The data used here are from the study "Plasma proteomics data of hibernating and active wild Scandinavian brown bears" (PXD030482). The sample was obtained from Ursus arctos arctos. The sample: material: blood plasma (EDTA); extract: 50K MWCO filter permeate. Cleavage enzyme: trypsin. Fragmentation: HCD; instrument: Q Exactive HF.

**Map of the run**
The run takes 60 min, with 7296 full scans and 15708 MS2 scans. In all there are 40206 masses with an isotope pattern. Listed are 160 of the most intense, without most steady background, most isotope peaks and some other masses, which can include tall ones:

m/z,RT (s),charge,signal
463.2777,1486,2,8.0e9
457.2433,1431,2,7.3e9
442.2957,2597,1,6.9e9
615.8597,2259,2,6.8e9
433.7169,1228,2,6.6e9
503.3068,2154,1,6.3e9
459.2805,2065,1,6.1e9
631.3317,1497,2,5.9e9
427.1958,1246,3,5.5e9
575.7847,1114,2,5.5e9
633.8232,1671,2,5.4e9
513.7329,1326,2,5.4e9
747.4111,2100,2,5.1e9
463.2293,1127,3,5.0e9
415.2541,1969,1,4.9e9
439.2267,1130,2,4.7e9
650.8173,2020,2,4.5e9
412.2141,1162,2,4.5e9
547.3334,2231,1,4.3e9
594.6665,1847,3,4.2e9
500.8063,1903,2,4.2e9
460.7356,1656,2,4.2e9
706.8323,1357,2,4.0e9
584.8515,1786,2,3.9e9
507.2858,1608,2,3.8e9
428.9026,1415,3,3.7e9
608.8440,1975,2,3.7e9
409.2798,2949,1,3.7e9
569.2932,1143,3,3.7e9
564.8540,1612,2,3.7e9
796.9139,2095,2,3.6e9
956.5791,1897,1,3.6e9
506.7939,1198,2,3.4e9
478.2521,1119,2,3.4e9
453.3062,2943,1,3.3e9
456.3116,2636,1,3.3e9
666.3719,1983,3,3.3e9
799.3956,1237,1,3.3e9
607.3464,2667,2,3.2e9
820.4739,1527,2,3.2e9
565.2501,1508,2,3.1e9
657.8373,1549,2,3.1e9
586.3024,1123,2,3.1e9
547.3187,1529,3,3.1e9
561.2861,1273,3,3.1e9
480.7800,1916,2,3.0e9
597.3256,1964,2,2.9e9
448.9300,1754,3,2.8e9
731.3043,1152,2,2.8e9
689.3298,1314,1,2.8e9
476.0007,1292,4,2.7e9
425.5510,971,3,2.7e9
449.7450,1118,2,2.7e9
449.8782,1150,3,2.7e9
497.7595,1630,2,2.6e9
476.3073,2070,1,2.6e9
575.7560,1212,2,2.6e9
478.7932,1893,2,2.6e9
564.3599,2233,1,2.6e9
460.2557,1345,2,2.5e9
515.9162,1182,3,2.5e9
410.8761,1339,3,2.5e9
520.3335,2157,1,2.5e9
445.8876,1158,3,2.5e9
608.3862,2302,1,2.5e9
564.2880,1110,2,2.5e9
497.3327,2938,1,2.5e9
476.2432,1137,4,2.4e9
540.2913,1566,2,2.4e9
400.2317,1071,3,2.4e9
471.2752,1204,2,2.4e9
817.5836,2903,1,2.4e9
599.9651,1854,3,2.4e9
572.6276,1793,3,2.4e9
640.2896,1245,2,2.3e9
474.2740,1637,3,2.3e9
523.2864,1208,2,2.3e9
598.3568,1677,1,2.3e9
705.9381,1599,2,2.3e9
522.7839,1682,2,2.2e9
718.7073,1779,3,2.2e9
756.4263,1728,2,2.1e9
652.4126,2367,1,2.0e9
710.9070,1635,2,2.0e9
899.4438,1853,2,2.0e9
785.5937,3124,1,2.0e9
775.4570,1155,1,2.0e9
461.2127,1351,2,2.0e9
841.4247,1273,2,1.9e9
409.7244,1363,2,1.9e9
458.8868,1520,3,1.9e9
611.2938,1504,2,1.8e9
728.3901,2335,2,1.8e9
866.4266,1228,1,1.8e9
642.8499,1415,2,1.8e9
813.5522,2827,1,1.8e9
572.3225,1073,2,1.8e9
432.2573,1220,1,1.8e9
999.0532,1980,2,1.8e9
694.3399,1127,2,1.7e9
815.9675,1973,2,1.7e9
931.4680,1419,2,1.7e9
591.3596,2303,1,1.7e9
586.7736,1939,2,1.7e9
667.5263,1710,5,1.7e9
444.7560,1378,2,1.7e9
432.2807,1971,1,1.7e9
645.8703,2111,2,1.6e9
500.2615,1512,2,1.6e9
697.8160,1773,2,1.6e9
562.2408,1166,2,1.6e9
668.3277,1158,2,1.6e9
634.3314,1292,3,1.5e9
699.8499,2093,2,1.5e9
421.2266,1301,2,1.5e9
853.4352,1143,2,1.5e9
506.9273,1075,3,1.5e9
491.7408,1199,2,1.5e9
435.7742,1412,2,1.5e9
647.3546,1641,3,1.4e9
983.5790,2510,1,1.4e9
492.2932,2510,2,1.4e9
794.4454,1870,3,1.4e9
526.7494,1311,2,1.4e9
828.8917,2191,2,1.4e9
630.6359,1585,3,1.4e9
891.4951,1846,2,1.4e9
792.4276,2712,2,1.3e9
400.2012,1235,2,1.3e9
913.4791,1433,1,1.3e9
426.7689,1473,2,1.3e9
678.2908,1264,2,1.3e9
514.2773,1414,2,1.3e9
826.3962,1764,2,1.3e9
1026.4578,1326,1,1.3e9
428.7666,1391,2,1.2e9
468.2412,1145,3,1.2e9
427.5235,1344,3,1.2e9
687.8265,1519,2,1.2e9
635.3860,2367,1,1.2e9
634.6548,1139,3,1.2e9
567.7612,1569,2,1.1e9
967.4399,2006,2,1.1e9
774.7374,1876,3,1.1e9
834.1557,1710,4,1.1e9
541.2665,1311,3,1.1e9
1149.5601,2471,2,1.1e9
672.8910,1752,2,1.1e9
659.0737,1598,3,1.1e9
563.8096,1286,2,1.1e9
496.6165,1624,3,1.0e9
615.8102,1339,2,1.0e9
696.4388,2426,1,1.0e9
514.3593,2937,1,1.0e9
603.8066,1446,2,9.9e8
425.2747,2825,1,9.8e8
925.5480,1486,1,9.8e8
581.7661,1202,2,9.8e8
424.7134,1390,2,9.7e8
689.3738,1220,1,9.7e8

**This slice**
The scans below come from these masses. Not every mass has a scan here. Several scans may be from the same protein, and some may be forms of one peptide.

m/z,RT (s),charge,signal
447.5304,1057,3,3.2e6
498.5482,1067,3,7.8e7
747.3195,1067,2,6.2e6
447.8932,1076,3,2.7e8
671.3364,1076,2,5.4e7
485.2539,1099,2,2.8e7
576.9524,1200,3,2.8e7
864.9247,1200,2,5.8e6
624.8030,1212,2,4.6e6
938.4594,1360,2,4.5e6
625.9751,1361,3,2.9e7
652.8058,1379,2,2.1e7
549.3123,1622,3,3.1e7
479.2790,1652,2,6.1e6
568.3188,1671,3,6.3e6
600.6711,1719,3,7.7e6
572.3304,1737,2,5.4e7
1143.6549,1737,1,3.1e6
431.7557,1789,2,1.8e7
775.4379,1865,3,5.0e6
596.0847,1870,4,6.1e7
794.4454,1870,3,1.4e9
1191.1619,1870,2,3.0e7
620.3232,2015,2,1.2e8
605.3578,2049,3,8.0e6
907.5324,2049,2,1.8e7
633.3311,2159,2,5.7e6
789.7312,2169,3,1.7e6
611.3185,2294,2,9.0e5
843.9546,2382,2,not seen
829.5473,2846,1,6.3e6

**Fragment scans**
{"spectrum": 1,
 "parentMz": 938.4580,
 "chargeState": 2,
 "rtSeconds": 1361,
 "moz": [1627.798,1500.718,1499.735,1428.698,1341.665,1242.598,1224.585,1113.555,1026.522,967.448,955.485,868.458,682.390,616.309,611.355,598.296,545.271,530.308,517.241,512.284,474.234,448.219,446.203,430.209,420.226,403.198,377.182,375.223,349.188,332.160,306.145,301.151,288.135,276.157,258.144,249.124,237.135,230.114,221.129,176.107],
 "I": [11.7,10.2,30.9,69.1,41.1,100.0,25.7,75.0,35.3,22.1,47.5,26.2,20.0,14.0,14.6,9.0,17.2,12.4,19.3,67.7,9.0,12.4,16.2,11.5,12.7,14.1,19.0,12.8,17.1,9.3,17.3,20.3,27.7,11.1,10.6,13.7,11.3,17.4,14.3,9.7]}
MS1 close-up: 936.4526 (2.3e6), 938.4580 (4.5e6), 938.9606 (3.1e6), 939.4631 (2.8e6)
Peak labels: 276.157: y2; 375.223: y3; 512.284: y4; 611.355: y5; 682.390: y6; 868.458: y8; 955.485: y9; 1026.522: y10; 1113.555: y11; 1242.598: y12; 1341.665: y13; 1428.698: y14; 1499.735: y15; 1627.798: y17; 249.124: b2; 306.145: b3; 377.182: b4; 448.219: b5; 258.144: y2-18; 1224.585: y12-18; 288.135: b3-18; 430.209: b5-18; 517.241: b6-18; 616.309: b7-18; 221.129: a2; 349.188: a4; 420.226: a5; 230.114: int. TGA; 237.135: int. VH; 301.151: int. TGAA
Peptide candidates:
1) FTGAASVESASGEAVHVEK	0.99
From: Alpha-2-HS-glycoprotein (AHSG, A0A384D8Z2, Ursus maritimus)

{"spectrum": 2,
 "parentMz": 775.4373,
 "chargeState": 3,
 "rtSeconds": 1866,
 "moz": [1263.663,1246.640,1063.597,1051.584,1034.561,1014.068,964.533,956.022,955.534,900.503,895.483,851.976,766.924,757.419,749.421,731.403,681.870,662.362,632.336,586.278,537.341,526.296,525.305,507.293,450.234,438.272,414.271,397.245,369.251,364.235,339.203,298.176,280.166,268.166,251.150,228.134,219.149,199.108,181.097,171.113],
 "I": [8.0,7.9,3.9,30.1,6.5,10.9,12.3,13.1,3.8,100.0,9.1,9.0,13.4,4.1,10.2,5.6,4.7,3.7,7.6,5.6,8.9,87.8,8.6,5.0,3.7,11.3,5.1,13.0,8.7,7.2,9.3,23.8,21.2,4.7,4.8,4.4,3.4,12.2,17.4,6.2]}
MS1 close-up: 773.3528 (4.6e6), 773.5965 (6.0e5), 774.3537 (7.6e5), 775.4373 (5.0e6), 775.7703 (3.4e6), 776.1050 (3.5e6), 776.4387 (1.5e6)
Peak labels: 586.278: y5; 1051.584: y9; 526.296: y9^2; 1263.663: y11; 632.336: y11^2; 681.870: y12^2; 731.403: y13^2; 766.924: y14^2; 851.976: y16^2; 900.503: y17^2; 964.533: y18^2; 1014.068: y19^2; 1063.597: y20^2; 199.108: b2; 298.176: b3; 397.245: b4; 525.305: b5; 1034.561: y9-17; 1246.640: y11-17; 955.534: y18-18^2; 956.022: y18-17^2; 181.097: b2-18; 280.166: b3-18; 507.293: b5-18; 171.113: a2; 369.251: a4; 228.134: int. VQ; 268.166: int. PGI; 339.203: int. PGIA; 438.272: int. PGIAV; 537.341: int. PGIAVV
Peptide candidates:
1) PTVVQPGIAVVPDPVLRPC[Carbamidomethyl]PGR	0.99
From: Alpha-2-HS-glycoprotein (AHSG, A0A384D8Z2, Ursus maritimus)

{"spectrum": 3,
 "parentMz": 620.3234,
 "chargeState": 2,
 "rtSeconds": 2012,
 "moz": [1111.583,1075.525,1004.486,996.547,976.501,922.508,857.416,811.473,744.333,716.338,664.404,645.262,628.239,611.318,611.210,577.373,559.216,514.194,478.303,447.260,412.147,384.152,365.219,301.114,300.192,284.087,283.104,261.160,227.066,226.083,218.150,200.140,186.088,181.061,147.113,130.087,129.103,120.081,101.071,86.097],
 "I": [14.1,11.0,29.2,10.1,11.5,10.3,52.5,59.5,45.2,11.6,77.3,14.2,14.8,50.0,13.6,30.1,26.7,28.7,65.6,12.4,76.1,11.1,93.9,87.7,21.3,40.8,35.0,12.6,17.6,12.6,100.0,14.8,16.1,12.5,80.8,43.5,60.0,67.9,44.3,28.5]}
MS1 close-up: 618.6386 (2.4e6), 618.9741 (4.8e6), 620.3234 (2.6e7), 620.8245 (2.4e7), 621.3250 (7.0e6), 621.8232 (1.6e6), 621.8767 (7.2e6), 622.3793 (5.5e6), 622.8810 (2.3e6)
Peak labels: 147.113: y1; 218.150: y2; 365.219: y3; 478.303: y4; 577.373: y5; 664.404: y6; 811.473: y7; 996.547: y9; 1111.583: y10; 301.114: b3; 129.103: y1-18; 130.087: y1-17; 200.140: y2-18; 922.508: y8-17; 226.083: b2-18; 227.066: b2-17; 283.104: b3-18; 284.087: b3-17; 412.147: b4-17; 559.216: b5-17; 645.262: b6-18; 744.333: b7-18; 857.416: b8-18; 1004.486: b9-18; 1075.525: b10-18; 101.071: a1; 611.318: precursor-18^2; 186.088: int. GQ; 261.160: int. LF; 300.192: int. SVL; 447.260: int. FSVL; 86.097: imm(L/I); 120.081: imm(F)
Peptide candidates:
1) QDGQFSVLFAK	0.99
From: Alpha-2-HS-glycoprotein (AHSG, A0A384D8Z2, Ursus maritimus)

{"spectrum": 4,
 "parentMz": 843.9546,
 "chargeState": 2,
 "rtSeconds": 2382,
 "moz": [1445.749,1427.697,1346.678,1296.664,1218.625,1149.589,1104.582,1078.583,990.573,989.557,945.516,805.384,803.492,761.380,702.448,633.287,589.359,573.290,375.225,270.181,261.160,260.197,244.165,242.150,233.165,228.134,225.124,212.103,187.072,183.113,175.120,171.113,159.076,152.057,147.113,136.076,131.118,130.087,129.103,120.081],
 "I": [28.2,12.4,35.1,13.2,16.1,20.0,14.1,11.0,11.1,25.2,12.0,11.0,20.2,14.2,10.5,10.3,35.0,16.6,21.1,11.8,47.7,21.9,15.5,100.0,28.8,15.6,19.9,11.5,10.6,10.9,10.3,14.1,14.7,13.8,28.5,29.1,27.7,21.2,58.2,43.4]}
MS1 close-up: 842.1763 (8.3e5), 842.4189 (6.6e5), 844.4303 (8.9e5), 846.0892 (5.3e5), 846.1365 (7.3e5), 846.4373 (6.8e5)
Peak labels: -
Peptide candidates: no peptide assigned

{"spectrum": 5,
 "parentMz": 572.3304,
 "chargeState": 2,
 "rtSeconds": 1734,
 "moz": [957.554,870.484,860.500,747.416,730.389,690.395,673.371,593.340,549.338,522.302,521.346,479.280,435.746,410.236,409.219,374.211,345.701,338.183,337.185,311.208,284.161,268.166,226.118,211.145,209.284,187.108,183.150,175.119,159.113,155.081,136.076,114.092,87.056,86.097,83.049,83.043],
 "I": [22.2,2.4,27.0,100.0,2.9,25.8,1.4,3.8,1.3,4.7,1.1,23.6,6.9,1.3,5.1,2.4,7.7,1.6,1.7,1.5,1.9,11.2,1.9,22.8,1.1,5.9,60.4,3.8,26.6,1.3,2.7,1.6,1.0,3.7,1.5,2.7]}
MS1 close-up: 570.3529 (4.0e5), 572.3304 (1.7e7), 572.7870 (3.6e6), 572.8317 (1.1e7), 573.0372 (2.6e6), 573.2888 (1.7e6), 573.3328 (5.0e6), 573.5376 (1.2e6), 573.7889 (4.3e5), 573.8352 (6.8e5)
Peak labels: 175.119: y1; 338.183: y2; 409.219: y3; 522.302: y4; 593.340: y5; 690.395: y6; 345.701: y6^2; 747.416: y7; 374.211: y7^2; 860.500: y8; 957.554: y9; 479.280: y9^2; 187.108: b2; 284.161: b3; 673.371: y6-17; 337.185: y6-17^2; 730.389: y7-17; 159.113: a2; 155.081: int. GP; 183.150: int. PL-28; 211.145: int. PL; 226.118: int. GPA; 268.166: int. PLG; 549.338: int. PLGPAL; 86.097: imm(L/I); 136.076: imm(Y)
Peptide candidates:
1) SVPLGPALAYR	0.99
From: Alpha-2-HS-glycoprotein (AHSG, A0A384D8Z2, Ursus maritimus)

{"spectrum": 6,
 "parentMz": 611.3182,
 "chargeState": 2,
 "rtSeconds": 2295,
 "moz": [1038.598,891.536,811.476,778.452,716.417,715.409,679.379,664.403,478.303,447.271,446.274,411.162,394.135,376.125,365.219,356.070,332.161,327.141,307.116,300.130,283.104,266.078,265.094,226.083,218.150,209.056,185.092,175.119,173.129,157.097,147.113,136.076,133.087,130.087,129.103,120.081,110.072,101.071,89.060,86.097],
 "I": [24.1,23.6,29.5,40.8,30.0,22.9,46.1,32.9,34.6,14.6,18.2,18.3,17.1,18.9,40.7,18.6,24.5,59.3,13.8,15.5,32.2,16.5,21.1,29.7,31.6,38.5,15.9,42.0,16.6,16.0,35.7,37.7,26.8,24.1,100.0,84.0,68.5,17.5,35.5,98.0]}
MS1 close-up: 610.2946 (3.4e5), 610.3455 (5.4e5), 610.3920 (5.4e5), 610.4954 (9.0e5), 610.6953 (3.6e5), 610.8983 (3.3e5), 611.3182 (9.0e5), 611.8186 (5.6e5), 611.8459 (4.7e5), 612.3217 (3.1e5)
Against scan 3, this peptide measures about 18.01 Da lighter. The peaks in common include that scan's y1, y2, y3, y4, y6 and y7. Shifted by that mass: scan 3's b3 to 283.104.
Peak labels: 147.113: y1; 218.150: y2; 365.219: y3; 478.303: y4; 664.403: y6; 811.476: y7; 226.083: b2; 283.104: b3; 411.162: b4; 129.103: y1-18; 130.087: y1-17; 209.056: b2-17; 265.094: b3-18; 266.078: b3-17; 394.135: b4-17; 101.071: a1; 86.097: imm(L/I); 120.081: imm(F)
Peptide candidates:
1) QD[Dehydrated]GQFSVLFAK	0.90
From: Alpha-2-HS-glycoprotein (AHSG, A0A384D8Z2, Ursus maritimus)

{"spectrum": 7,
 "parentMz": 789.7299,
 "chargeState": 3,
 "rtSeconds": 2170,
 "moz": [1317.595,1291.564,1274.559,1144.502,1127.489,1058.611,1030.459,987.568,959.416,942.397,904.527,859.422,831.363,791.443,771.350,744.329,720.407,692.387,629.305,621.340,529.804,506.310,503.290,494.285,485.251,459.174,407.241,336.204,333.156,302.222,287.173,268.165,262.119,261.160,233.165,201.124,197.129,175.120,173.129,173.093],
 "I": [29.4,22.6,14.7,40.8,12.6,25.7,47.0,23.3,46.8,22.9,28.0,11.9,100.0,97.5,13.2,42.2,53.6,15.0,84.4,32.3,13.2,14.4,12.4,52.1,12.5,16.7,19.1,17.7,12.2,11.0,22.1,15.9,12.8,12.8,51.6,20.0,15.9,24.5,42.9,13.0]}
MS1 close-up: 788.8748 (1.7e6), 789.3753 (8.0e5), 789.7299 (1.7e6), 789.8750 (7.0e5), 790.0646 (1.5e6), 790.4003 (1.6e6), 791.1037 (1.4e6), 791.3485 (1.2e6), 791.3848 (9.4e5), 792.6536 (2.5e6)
Peak labels: 175.120: y1; 485.251: y3; 629.305: y5; 744.329: y6; 831.363: y7; 959.416: y8; 1030.459: y9; 1144.502: y10; 1291.564: y11; 336.204: b3; 407.241: b4; 506.310: b5; 621.340: b6; 720.407: b7; 791.443: b8; 904.527: b9; 503.290: b10^2; 942.397: y8-17; 987.568: b10-18; 494.285: b10-18^2; 1058.611: b11-18; 529.804: b11-18^2; 173.093: int. TA; 262.119: int. FN; 333.156: int. AFN
Peptide candidates:
1) VVHAVDVALTAFNAQSN[Deamidated]GSYFR	0.99
From: Alpha-2-HS-glycoprotein (AHSG, A0A384D8Z2, Ursus maritimus)

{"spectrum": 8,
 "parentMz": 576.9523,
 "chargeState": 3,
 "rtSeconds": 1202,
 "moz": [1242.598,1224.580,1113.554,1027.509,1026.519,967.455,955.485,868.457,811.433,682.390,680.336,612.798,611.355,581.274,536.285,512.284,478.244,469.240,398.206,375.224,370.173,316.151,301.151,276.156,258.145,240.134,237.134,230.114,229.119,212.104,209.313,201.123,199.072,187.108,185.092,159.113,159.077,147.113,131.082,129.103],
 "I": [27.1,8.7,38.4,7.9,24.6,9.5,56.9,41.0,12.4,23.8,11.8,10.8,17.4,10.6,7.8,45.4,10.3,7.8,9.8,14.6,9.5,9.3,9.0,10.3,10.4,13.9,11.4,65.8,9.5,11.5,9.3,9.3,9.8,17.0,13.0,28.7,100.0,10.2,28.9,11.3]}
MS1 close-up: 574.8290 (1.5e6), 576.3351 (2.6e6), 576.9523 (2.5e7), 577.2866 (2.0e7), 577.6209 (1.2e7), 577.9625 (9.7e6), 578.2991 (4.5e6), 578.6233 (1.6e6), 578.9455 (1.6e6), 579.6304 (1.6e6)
Relative to scan 1, the neutral mass is about 147.07 Da lighter. Shared peaks include scan 1's y4, y5, y6, y8, y9, y10, y11 and y12. Shifted by that mass: that scan's b3 to 159.077 (b2 here), b4 to 230.114 (b3 here), b5 to 301.151 (b4 here).
Peak labels: 147.113: y1; 276.156: y2; 375.224: y3; 512.284: y4; 611.355: y5; 682.390: y6; 811.433: y7; 868.457: y8; 955.485: y9; 478.244: y9^2; 1026.519: y10; 1113.554: y11; 1242.598: y12; 159.077: b2; 230.114: b3; 301.151: b4; 129.103: y1-18; 258.145: y2-18; 1224.580: y12-18; 612.798: y12-18^2; 212.104: b3-18; 370.173: b5-18; 469.240: b6-18; 131.082: a2; 159.113: int. SV-28; 187.108: int. SV; 201.123: int. VE-28; 229.119: int. VE; 237.134: int. VH; 316.151: int. SVE
Peptide candidates:
1) TGAASVESASGEAVHVEK	0.99
From: Alpha-2-HS-glycoprotein (AHSG, A0A384D8Z2, Ursus maritimus)

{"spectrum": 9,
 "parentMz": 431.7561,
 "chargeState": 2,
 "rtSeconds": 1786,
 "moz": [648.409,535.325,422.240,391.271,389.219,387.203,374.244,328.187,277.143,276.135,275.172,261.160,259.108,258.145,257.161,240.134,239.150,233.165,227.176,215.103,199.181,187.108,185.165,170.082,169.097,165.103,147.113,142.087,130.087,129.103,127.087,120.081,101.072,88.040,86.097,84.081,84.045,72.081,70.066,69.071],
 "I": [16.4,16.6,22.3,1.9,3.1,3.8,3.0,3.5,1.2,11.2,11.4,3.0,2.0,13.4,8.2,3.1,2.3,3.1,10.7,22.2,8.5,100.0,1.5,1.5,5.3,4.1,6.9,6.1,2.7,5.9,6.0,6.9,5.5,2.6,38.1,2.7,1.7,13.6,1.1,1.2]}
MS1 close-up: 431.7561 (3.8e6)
Peak labels: 147.113: y1; 275.172: y2; 422.240: y3; 535.325: y4; 648.409: y5; 374.244: y6^2; 215.103: b2; 328.187: b3; 129.103: y1-18; 130.087: y1-17; 257.161: y2-18; 258.145: y2-17; 88.040: a1; 187.108: a2; 199.181: int. IL-28; 227.176: int. IL; 233.165: int. LF-28; 261.160: int. LF; 276.135: int. FQ; 389.219: int. LFQ; 72.081: imm(V); 84.045: imm(Q-17); 84.081: imm(K-17); 86.097: imm(L/I); 101.072: imm(Q); 120.081: imm(F)
Peptide candidates:
1) DVILFQK	0.99
From: Plasminogen (PLG, A0A384BVT0, Ursus maritimus)

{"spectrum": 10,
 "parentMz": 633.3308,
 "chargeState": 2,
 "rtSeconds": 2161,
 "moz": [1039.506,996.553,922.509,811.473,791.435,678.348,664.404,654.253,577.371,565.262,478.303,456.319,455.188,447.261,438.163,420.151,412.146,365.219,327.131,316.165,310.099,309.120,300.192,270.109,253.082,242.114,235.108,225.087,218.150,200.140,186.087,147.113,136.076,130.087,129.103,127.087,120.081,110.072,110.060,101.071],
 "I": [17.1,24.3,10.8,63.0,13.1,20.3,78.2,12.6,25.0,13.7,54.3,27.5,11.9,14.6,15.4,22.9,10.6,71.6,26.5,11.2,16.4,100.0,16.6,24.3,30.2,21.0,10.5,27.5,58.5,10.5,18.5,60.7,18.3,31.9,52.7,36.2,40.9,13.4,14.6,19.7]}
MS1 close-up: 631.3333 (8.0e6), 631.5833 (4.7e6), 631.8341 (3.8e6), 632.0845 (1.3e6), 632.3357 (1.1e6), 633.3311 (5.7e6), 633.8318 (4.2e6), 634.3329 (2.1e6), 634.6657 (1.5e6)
Compared with scan 3, the neutral mass is about 26.01 Da heavier. Shared peaks include that scan's y1, y2, y3, y4, y5, y6, y7 and y9. Moved by the same mass: scan 3's b3 to 327.131.
Peak labels: 147.113: y1; 218.150: y2; 365.219: y3; 478.303: y4; 577.371: y5; 664.404: y6; 811.473: y7; 996.553: y9; 270.109: b2; 327.131: b3; 455.188: b4; 129.103: y1-18; 130.087: y1-17; 200.140: y2-18; 922.509: y8-17; 253.082: b2-17; 309.120: b3-18; 438.163: b4-17; 127.087: a1; 242.114: a2; 186.087: int. GQ; 235.108: int. FS; 300.192: int. SVL; 447.261: int. FSVL; 101.071: imm(Q); 120.081: imm(F)
Peptide candidates:
1) [Delta:H(2)C(2)]-QDGQFSVLFAK	0.70
2) other	0.30
From: Alpha-2-HS-glycoprotein (AHSG, A0A384D8Z2, Ursus maritimus), if the peptide is right

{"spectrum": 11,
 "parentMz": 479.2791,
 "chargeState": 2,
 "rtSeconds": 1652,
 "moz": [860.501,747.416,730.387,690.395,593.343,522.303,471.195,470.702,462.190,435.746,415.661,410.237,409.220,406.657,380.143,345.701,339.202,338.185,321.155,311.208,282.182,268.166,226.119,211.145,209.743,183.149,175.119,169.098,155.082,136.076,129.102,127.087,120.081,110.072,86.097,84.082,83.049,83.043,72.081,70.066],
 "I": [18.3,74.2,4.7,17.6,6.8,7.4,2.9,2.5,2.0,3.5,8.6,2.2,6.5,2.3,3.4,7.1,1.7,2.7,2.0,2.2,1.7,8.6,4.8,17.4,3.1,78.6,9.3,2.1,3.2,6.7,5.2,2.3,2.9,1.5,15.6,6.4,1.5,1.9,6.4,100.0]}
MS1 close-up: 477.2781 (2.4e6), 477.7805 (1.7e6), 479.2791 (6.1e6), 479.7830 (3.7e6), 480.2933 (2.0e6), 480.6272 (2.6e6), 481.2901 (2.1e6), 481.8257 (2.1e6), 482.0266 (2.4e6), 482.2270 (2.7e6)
Against scan 5, this peptide measures about 186.10 Da lighter. Recurring here: scan 5's y2, y3, y4, y5, y6, y6^2, y7 and y8.
Peak labels: 175.119: y1; 338.185: y2; 409.220: y3; 522.303: y4; 593.343: y5; 690.395: y6; 345.701: y6^2; 747.416: y7; 860.501: y8; 211.145: b2; 268.166: b3; 321.155: y2-17; 730.387: y7-17; 183.149: a2; 127.087: int. GP-28; 155.082: int. GP; 169.098: int. PA; 226.119: int. GPA; 282.182: int. PAL; 339.202: int. LGPA; 70.066: imm(P); 86.097: imm(L/I); 136.076: imm(Y)
Peptide candidates:
1) PLGPALAYR	0.99
From: Alpha-2-HS-glycoprotein (AHSG, A0A384D8Z2, Ursus maritimus)

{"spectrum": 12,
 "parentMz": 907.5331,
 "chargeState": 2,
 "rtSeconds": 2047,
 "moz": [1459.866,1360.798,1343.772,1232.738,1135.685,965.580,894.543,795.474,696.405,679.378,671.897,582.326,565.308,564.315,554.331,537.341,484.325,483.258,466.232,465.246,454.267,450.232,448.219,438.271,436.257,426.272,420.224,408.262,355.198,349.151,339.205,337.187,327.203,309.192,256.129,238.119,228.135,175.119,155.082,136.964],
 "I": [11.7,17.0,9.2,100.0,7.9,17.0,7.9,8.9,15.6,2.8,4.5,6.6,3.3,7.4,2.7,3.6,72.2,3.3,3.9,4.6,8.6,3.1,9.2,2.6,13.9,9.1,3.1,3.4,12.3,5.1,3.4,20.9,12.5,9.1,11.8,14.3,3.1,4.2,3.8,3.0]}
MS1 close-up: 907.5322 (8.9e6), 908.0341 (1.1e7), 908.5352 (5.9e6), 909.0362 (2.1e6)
Peak labels: 175.119: y1; 484.325: y4; 696.405: y6; 795.474: y7; 894.543: y8; 965.580: y9; 1135.685: y11; 1232.738: y12; 1360.798: y13; 1459.866: y14; 155.082: b2; 256.129: b3; 355.198: b4; 454.267: b5; 582.326: b6; 679.378: b7; 1343.772: y13-17; 671.897: y13-18^2; 238.119: b3-18; 337.187: b4-18; 436.257: b5-18; 564.315: b6-18; 228.135: a3; 327.203: a4; 426.272: a5; 554.331: a6; 339.205: int. PGIA; 438.271: int. PGIAV; 537.341: int. PGIAVV
Peptide candidates:
1) GPTVVQPGIAVVPDPVLR	0.99
From: Alpha-2-HS-glycoprotein (AHSG, A0A384D8Z2, Ursus maritimus)

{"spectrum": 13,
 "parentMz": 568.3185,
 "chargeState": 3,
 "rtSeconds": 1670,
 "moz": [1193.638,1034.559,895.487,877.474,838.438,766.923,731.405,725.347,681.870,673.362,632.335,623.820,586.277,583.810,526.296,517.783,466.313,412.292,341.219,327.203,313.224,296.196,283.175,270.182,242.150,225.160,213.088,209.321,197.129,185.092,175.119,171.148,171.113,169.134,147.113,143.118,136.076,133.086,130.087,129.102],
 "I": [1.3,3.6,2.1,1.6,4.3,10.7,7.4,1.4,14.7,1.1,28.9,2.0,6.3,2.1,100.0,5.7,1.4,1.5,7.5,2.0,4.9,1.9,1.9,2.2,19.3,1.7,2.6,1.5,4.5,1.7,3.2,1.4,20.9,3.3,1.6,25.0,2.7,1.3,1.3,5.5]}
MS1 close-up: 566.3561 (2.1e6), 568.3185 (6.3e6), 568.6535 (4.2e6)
Against scan 2, the neutral mass is about 621.36 Da lighter. Recurring here: that scan's y5, y9^2, y11^2, y12^2, y13^2 and y14^2.
Peak labels: 175.119: y1; 586.277: y5; 526.296: y9^2; 583.810: y10^2; 632.335: y11^2; 681.870: y12^2; 731.405: y13^2; 766.923: y14^2; 171.113: b2; 242.150: b3; 341.219: b4; 725.347: y6-17; 838.438: y7-17; 1034.559: y9-17; 517.783: y9-17^2; 623.820: y11-17^2; 673.362: y12-17^2; 143.118: a2; 313.224: a4; 169.134: int. VP-28; 185.092: int. PD-28; 197.129: int. VP; 213.088: int. PD; 270.182: int. AVV; 296.196: int. VVP; 466.313: int. PVLR
Peptide candidates:
1) GIAVVPDPVLRPC[Carbamidomethyl]PGR	0.99
From: Alpha-2-HS-glycoprotein (AHSG, A0A384D8Z2, Ursus maritimus)

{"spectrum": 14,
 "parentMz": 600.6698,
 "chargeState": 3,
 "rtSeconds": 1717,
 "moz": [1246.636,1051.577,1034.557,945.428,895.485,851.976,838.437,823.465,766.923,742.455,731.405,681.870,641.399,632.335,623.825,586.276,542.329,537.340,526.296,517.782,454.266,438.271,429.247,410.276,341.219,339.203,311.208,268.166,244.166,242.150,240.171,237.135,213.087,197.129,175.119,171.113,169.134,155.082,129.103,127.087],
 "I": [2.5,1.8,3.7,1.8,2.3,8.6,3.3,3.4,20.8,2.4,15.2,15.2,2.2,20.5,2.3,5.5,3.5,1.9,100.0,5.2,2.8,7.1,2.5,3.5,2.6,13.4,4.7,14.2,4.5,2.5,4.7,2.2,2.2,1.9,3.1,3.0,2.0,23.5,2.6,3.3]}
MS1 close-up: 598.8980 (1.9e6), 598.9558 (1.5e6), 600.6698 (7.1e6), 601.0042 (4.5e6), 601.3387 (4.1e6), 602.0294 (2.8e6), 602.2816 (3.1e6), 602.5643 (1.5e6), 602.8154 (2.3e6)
Compared with scan 13, this peptide measures about 97.05 Da heavier. Shared peaks include scan 13's y1, y5, y9^2, y11^2, y12^2, y13^2 and y14^2. Moved by the same mass: scan 13's b2 to 268.166 (b3 here), b3 to 339.203 (b4 here), b4 to 438.271 (b5 here).
Peak labels: 175.119: y1; 586.276: y5; 1051.577: y9; 526.296: y9^2; 632.335: y11^2; 681.870: y12^2; 731.405: y13^2; 766.923: y14^2; 823.465: y15^2; 851.976: y16^2; 155.082: b2; 268.166: b3; 339.203: b4; 438.271: b5; 537.340: b6; 838.437: y7-17; 1034.557: y9-17; 517.782: y9-17^2; 1246.636: y11-17; 623.825: y11-17^2; 127.087: a2; 240.171: a3; 311.208: a4; 410.276: a5; 169.134: int. VP-28; 171.113: int. GI; 197.129: int. VP; 213.087: int. PD; 242.150: int. GIA; 341.219: int. GIAV
Peptide candidates:
1) PGIAVVPDPVLRPC[Carbamidomethyl]PGR	0.99
From: Alpha-2-HS-glycoprotein (AHSG, A0A384D8Z2, Ursus maritimus)

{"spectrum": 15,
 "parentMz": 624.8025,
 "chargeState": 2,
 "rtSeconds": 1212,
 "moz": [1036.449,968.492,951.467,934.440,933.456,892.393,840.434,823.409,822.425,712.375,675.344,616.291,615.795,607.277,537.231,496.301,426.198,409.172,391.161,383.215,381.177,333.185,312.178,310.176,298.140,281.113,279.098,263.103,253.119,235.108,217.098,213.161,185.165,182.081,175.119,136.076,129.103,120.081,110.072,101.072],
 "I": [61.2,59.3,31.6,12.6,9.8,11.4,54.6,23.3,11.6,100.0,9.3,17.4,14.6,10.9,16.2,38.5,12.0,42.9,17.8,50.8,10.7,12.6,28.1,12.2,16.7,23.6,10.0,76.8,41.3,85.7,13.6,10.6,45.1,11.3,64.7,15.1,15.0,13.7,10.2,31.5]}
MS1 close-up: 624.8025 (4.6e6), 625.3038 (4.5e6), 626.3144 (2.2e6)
Peak labels: 175.119: y1; 333.185: y3; 675.344: y6; 892.393: y8; 1036.449: y10; 213.161: b2; 185.165: a2; 615.795: precursor-18^2; 616.291: precursor-17^2
Peptide candidates:
1) VIGSGC[Carbamidomethyl]NLDSAR	0.90
From: L-lactate dehydrogenase (LDHB, A0A384C8X4, Ursus maritimus)

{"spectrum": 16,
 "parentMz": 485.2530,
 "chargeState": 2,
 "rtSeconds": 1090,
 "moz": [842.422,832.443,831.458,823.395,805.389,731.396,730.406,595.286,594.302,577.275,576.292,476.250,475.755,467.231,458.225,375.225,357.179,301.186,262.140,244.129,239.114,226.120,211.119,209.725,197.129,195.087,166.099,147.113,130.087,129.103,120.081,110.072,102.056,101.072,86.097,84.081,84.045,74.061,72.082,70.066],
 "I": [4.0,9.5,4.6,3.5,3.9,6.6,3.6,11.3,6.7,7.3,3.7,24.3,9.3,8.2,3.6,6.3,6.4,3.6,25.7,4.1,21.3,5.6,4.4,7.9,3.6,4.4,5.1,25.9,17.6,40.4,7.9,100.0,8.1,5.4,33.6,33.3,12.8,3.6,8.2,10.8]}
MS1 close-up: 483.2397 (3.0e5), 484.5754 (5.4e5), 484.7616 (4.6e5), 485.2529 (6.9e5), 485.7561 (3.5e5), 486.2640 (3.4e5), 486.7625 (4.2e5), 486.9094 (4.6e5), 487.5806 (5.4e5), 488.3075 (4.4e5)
Peak labels: 147.113: y1; 262.140: y2; 375.225: y3; 731.396: y6; 832.443: y7; 239.114: b2; 467.231: b4; 595.286: b5; 823.395: b7; 129.103: y1-18; 130.087: y1-17; 244.129: y2-18; 577.275: b5-18; 805.389: b7-18; 211.119: a2; 476.250: precursor-18^2; 357.179: int. LN[Deamidated]Q; 458.225: int. TLN[Deamidated]Q; 74.061: imm(T); 84.045: imm(Q-17); 84.081: imm(K-17); 86.097: imm(L/I); 101.072: imm(Q); 110.072: imm(H)
Peptide candidates:
1) HTLN[Deamidated]QIDK	0.90
2) HTLNQ[Deamidated]IDK	0.05
The fragments leave the site open.
From: Alpha-2-HS-glycoprotein (AHSG, A0A384D8Z2, Ursus maritimus)

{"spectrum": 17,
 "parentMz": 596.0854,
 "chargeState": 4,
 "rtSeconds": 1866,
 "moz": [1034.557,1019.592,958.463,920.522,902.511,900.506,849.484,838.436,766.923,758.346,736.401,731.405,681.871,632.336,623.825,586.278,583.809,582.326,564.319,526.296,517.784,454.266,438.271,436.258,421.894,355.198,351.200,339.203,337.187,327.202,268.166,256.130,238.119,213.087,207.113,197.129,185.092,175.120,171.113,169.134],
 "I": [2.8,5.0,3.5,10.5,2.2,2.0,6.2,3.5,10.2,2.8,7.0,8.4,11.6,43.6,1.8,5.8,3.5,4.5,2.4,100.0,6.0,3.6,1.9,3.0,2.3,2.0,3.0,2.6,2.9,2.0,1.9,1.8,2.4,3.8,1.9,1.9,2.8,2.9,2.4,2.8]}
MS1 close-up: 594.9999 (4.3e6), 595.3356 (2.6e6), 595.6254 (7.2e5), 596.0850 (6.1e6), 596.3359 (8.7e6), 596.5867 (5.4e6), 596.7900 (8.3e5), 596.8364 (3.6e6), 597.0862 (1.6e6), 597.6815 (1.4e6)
Relative to scan 2, this peptide measures about 57.02 Da heavier. Recurring here: that scan's y5, y9^2, y11^2, y12^2, y13^2, y14^2 and y17^2. Moved by the same mass: that scan's b2 to 256.130 (b3 here), b3 to 355.198 (b4 here), b4 to 454.266 (b5 here), b5 to 582.326 (b6 here).
Peak labels: 175.120: y1; 586.278: y5; 526.296: y9^2; 351.200: y9^3; 583.809: y10^2; 632.336: y11^2; 421.894: y11^3; 681.871: y12^2; 731.405: y13^2; 766.923: y14^2; 900.506: y17^2; 256.130: b3; 355.198: b4; 454.266: b5; 582.326: b6; 736.401: b8; 849.484: b9; 920.522: b10; 1019.592: b11; 838.436: y7-17; 1034.557: y9-17; 517.784: y9-17^2; 623.825: y11-17^2; 238.119: b3-18; 337.187: b4-18; 436.258: b5-18; 564.319: b6-18; 902.511: b10-18; 327.202: a4; 169.134: int. VP-28; 171.113: int. GI; 185.092: int. PD-28; 197.129: int. VP; 213.087: int. PD; 268.166: int. PGI; 339.203: int. PGIA; 438.271: int. PGIAV
Peptide candidates:
1) GPTVVQPGIAVVPDPVLRPC[Carbamidomethyl]PGR	0.99
From: Alpha-2-HS-glycoprotein (AHSG, A0A384D8Z2, Ursus maritimus)

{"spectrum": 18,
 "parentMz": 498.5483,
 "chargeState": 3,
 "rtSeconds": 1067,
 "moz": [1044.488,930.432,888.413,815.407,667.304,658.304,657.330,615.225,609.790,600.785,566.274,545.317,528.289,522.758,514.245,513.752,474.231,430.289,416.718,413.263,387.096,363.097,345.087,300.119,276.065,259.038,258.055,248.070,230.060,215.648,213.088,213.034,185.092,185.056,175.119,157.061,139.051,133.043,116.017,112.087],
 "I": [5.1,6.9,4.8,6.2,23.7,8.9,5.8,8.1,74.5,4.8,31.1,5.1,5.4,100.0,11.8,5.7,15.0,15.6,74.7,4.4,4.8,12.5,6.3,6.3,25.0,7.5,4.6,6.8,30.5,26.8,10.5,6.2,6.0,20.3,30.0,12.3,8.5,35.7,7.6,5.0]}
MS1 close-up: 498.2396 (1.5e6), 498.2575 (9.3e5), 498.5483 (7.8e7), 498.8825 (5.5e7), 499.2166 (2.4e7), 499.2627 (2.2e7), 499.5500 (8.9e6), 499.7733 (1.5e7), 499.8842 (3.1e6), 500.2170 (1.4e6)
Peak labels: 175.119: y1; 430.289: y3; 215.648: y3^2; 545.317: y4; 416.718: y7^2; 474.231: y8^2; 522.758: y9^2; 566.274: y10^2; 609.790: y11^2; 667.304: y12^2; 276.065: b2; 363.097: b3; 413.263: y3-17; 528.289: y4-17; 657.330: y5-17; 815.407: y7-17; 930.432: y8-17; 513.752: y9-18^2; 514.245: y9-17^2; 600.785: y11-18^2; 658.304: y12-18^2; 258.055: b2-18; 345.087: b3-18; 133.043: a1; 248.070: a2; 185.092: int. SP; 213.088: int. PD; 300.119: int. SPD; 615.225: int. PDSAED; 112.087: imm(R-17)
Peptide candidates:
1) C[Carbamidomethyl]DSSPDSAEDVRR	0.99
From: Alpha-2-HS-glycoprotein (AHSG, A0A384D8Z2, Ursus maritimus)

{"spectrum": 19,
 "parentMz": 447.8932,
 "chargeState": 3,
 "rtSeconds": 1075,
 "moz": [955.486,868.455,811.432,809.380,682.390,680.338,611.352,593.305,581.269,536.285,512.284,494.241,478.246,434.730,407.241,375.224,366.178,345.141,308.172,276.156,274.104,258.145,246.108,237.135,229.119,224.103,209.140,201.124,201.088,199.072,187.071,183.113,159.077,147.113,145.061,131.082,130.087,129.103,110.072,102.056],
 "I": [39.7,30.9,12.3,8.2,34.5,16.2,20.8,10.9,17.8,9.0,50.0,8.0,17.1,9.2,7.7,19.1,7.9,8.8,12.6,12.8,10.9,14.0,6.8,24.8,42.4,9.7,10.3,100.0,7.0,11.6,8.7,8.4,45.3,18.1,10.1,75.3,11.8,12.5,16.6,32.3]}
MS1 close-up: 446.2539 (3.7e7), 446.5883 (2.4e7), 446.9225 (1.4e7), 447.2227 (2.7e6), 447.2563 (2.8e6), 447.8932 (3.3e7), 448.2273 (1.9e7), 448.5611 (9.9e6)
Against scan 8, the neutral mass is about 387.18 Da lighter. Shared peaks include scan 8's y3, y4, y5, y6, y7, y8, y9 and y9^2.
Peak labels: 147.113: y1; 276.156: y2; 375.224: y3; 512.284: y4; 611.352: y5; 682.390: y6; 811.432: y7; 868.455: y8; 434.730: y8^2; 955.486: y9; 478.246: y9^2; 229.119: b2; 129.103: y1-18; 130.087: y1-17; 258.145: y2-18; 201.124: a2; 131.082: int. SA-28; 145.061: int. SG; 159.077: int. SA; 187.071: int. GE; 201.088: int. EA; 209.140: int. VH-28; 237.135: int. VH; 246.108: int. SAS; 274.104: int. SGE; 308.172: int. AVH; 345.141: int. ASGE; 366.178: int. HVE; 407.241: int. AVHV; 102.056: imm(E); 110.072: imm(H)
Peptide candidates:
1) VESASGEAVHVEK	0.99
From: Alpha-2-HS-glycoprotein (AHSG, A0A384D8Z2, Ursus maritimus)

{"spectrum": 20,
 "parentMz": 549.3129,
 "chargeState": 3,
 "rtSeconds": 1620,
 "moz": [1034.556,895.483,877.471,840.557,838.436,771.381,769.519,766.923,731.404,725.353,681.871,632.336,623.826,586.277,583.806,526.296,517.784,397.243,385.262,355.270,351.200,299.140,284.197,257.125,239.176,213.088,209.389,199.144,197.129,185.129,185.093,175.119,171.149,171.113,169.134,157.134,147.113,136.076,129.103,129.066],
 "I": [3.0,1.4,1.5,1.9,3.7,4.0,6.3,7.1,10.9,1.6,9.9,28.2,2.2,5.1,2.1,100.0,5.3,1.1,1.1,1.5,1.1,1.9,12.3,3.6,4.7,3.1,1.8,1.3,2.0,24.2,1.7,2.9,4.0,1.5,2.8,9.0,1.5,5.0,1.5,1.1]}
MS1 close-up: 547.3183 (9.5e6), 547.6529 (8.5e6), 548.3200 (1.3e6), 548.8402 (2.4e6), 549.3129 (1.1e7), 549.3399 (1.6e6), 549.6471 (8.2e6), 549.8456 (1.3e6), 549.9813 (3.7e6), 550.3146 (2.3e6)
Relative to scan 13, this peptide measures about 57.02 Da lighter. Shared peaks include scan 13's y1, y5, y9^2, y10^2, y11^2, y12^2, y13^2 and y14^2. Moved by the same mass: scan 13's b3 to 185.129 (b2 here), b4 to 284.197 (b3 here).
Peak labels: 175.119: y1; 586.277: y5; 526.296: y9^2; 583.806: y10^2; 632.336: y11^2; 681.871: y12^2; 731.404: y13^2; 766.923: y14^2; 185.129: b2; 284.197: b3; 725.353: y6-17; 838.436: y7-17; 1034.556: y9-17; 517.784: y9-17^2; 623.826: y11-17^2; 157.134: a2; 169.134: int. VP-28; 171.113: int. AV; 171.149: int. VV-28; 185.093: int. PD-28; 197.129: int. VP; 199.144: int. VV; 213.088: int. PD
Peptide candidates:
1) IAVVPDPVLRPC[Carbamidomethyl]PGR	0.99
From: Alpha-2-HS-glycoprotein (AHSG, A0A384D8Z2, Ursus maritimus)

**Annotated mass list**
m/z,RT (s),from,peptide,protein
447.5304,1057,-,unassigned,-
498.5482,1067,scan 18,C[Carbamidomethyl]DSSPDSAEDVRR,AHSG
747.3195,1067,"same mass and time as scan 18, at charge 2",C[Carbamidomethyl]DSSPDSAEDVRR,AHSG
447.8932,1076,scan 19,VESASGEAVHVEK,AHSG
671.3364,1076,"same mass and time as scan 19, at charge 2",VESASGEAVHVEK,AHSG
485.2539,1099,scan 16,HTLN[Deamidated]QIDK (site uncertain),AHSG
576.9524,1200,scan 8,TGAASVESASGEAVHVEK,AHSG
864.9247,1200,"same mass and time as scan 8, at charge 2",TGAASVESASGEAVHVEK,AHSG
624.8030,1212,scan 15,VIGSGC[Carbamidomethyl]NLDSAR,LDHB
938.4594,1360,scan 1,FTGAASVESASGEAVHVEK,AHSG
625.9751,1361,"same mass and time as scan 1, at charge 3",FTGAASVESASGEAVHVEK,AHSG
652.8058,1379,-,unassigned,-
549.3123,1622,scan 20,IAVVPDPVLRPC[Carbamidomethyl]PGR,AHSG
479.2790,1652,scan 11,PLGPALAYR,AHSG
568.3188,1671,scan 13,GIAVVPDPVLRPC[Carbamidomethyl]PGR,AHSG
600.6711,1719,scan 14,PGIAVVPDPVLRPC[Carbamidomethyl]PGR,AHSG
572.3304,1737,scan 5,SVPLGPALAYR,AHSG
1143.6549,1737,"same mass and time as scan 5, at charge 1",SVPLGPALAYR,AHSG
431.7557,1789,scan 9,DVILFQK,PLG
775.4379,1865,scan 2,PTVVQPGIAVVPDPVLRPC[Carbamidomethyl]PGR,AHSG
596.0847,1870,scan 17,GPTVVQPGIAVVPDPVLRPC[Carbamidomethyl]PGR,AHSG
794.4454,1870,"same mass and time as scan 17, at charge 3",GPTVVQPGIAVVPDPVLRPC[Carbamidomethyl]PGR,AHSG
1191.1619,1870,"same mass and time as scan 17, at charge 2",GPTVVQPGIAVVPDPVLRPC[Carbamidomethyl]PGR,AHSG
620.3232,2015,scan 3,QDGQFSVLFAK,AHSG
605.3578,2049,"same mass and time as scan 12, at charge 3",GPTVVQPGIAVVPDPVLR,AHSG
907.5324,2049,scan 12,GPTVVQPGIAVVPDPVLR,AHSG
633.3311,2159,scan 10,[Delta:H(2)C(2)]-QDGQFSVLFAK (uncertain),"AHSG, if the peptide is right"
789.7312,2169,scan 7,VVHAVDVALTAFNAQSN[Deamidated]GSYFR,AHSG
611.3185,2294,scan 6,QD[Dehydrated]GQFSVLFAK,AHSG
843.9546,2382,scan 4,unassigned,-
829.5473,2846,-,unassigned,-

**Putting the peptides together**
- Scans 1, 2, 3, 5, 6, 7, 8, 11, 12, 13, 14, 16, 17, 18, 19 and 20: 15 peptides of Alpha-2-HS-glycoprotein (AHSG, A0A384D8Z2, Ursus maritimus). These scans cover residues 18-28, 58-65, 121-144, 160-181 and 317-358 of its 364 residues. Scan 10 may belong here too.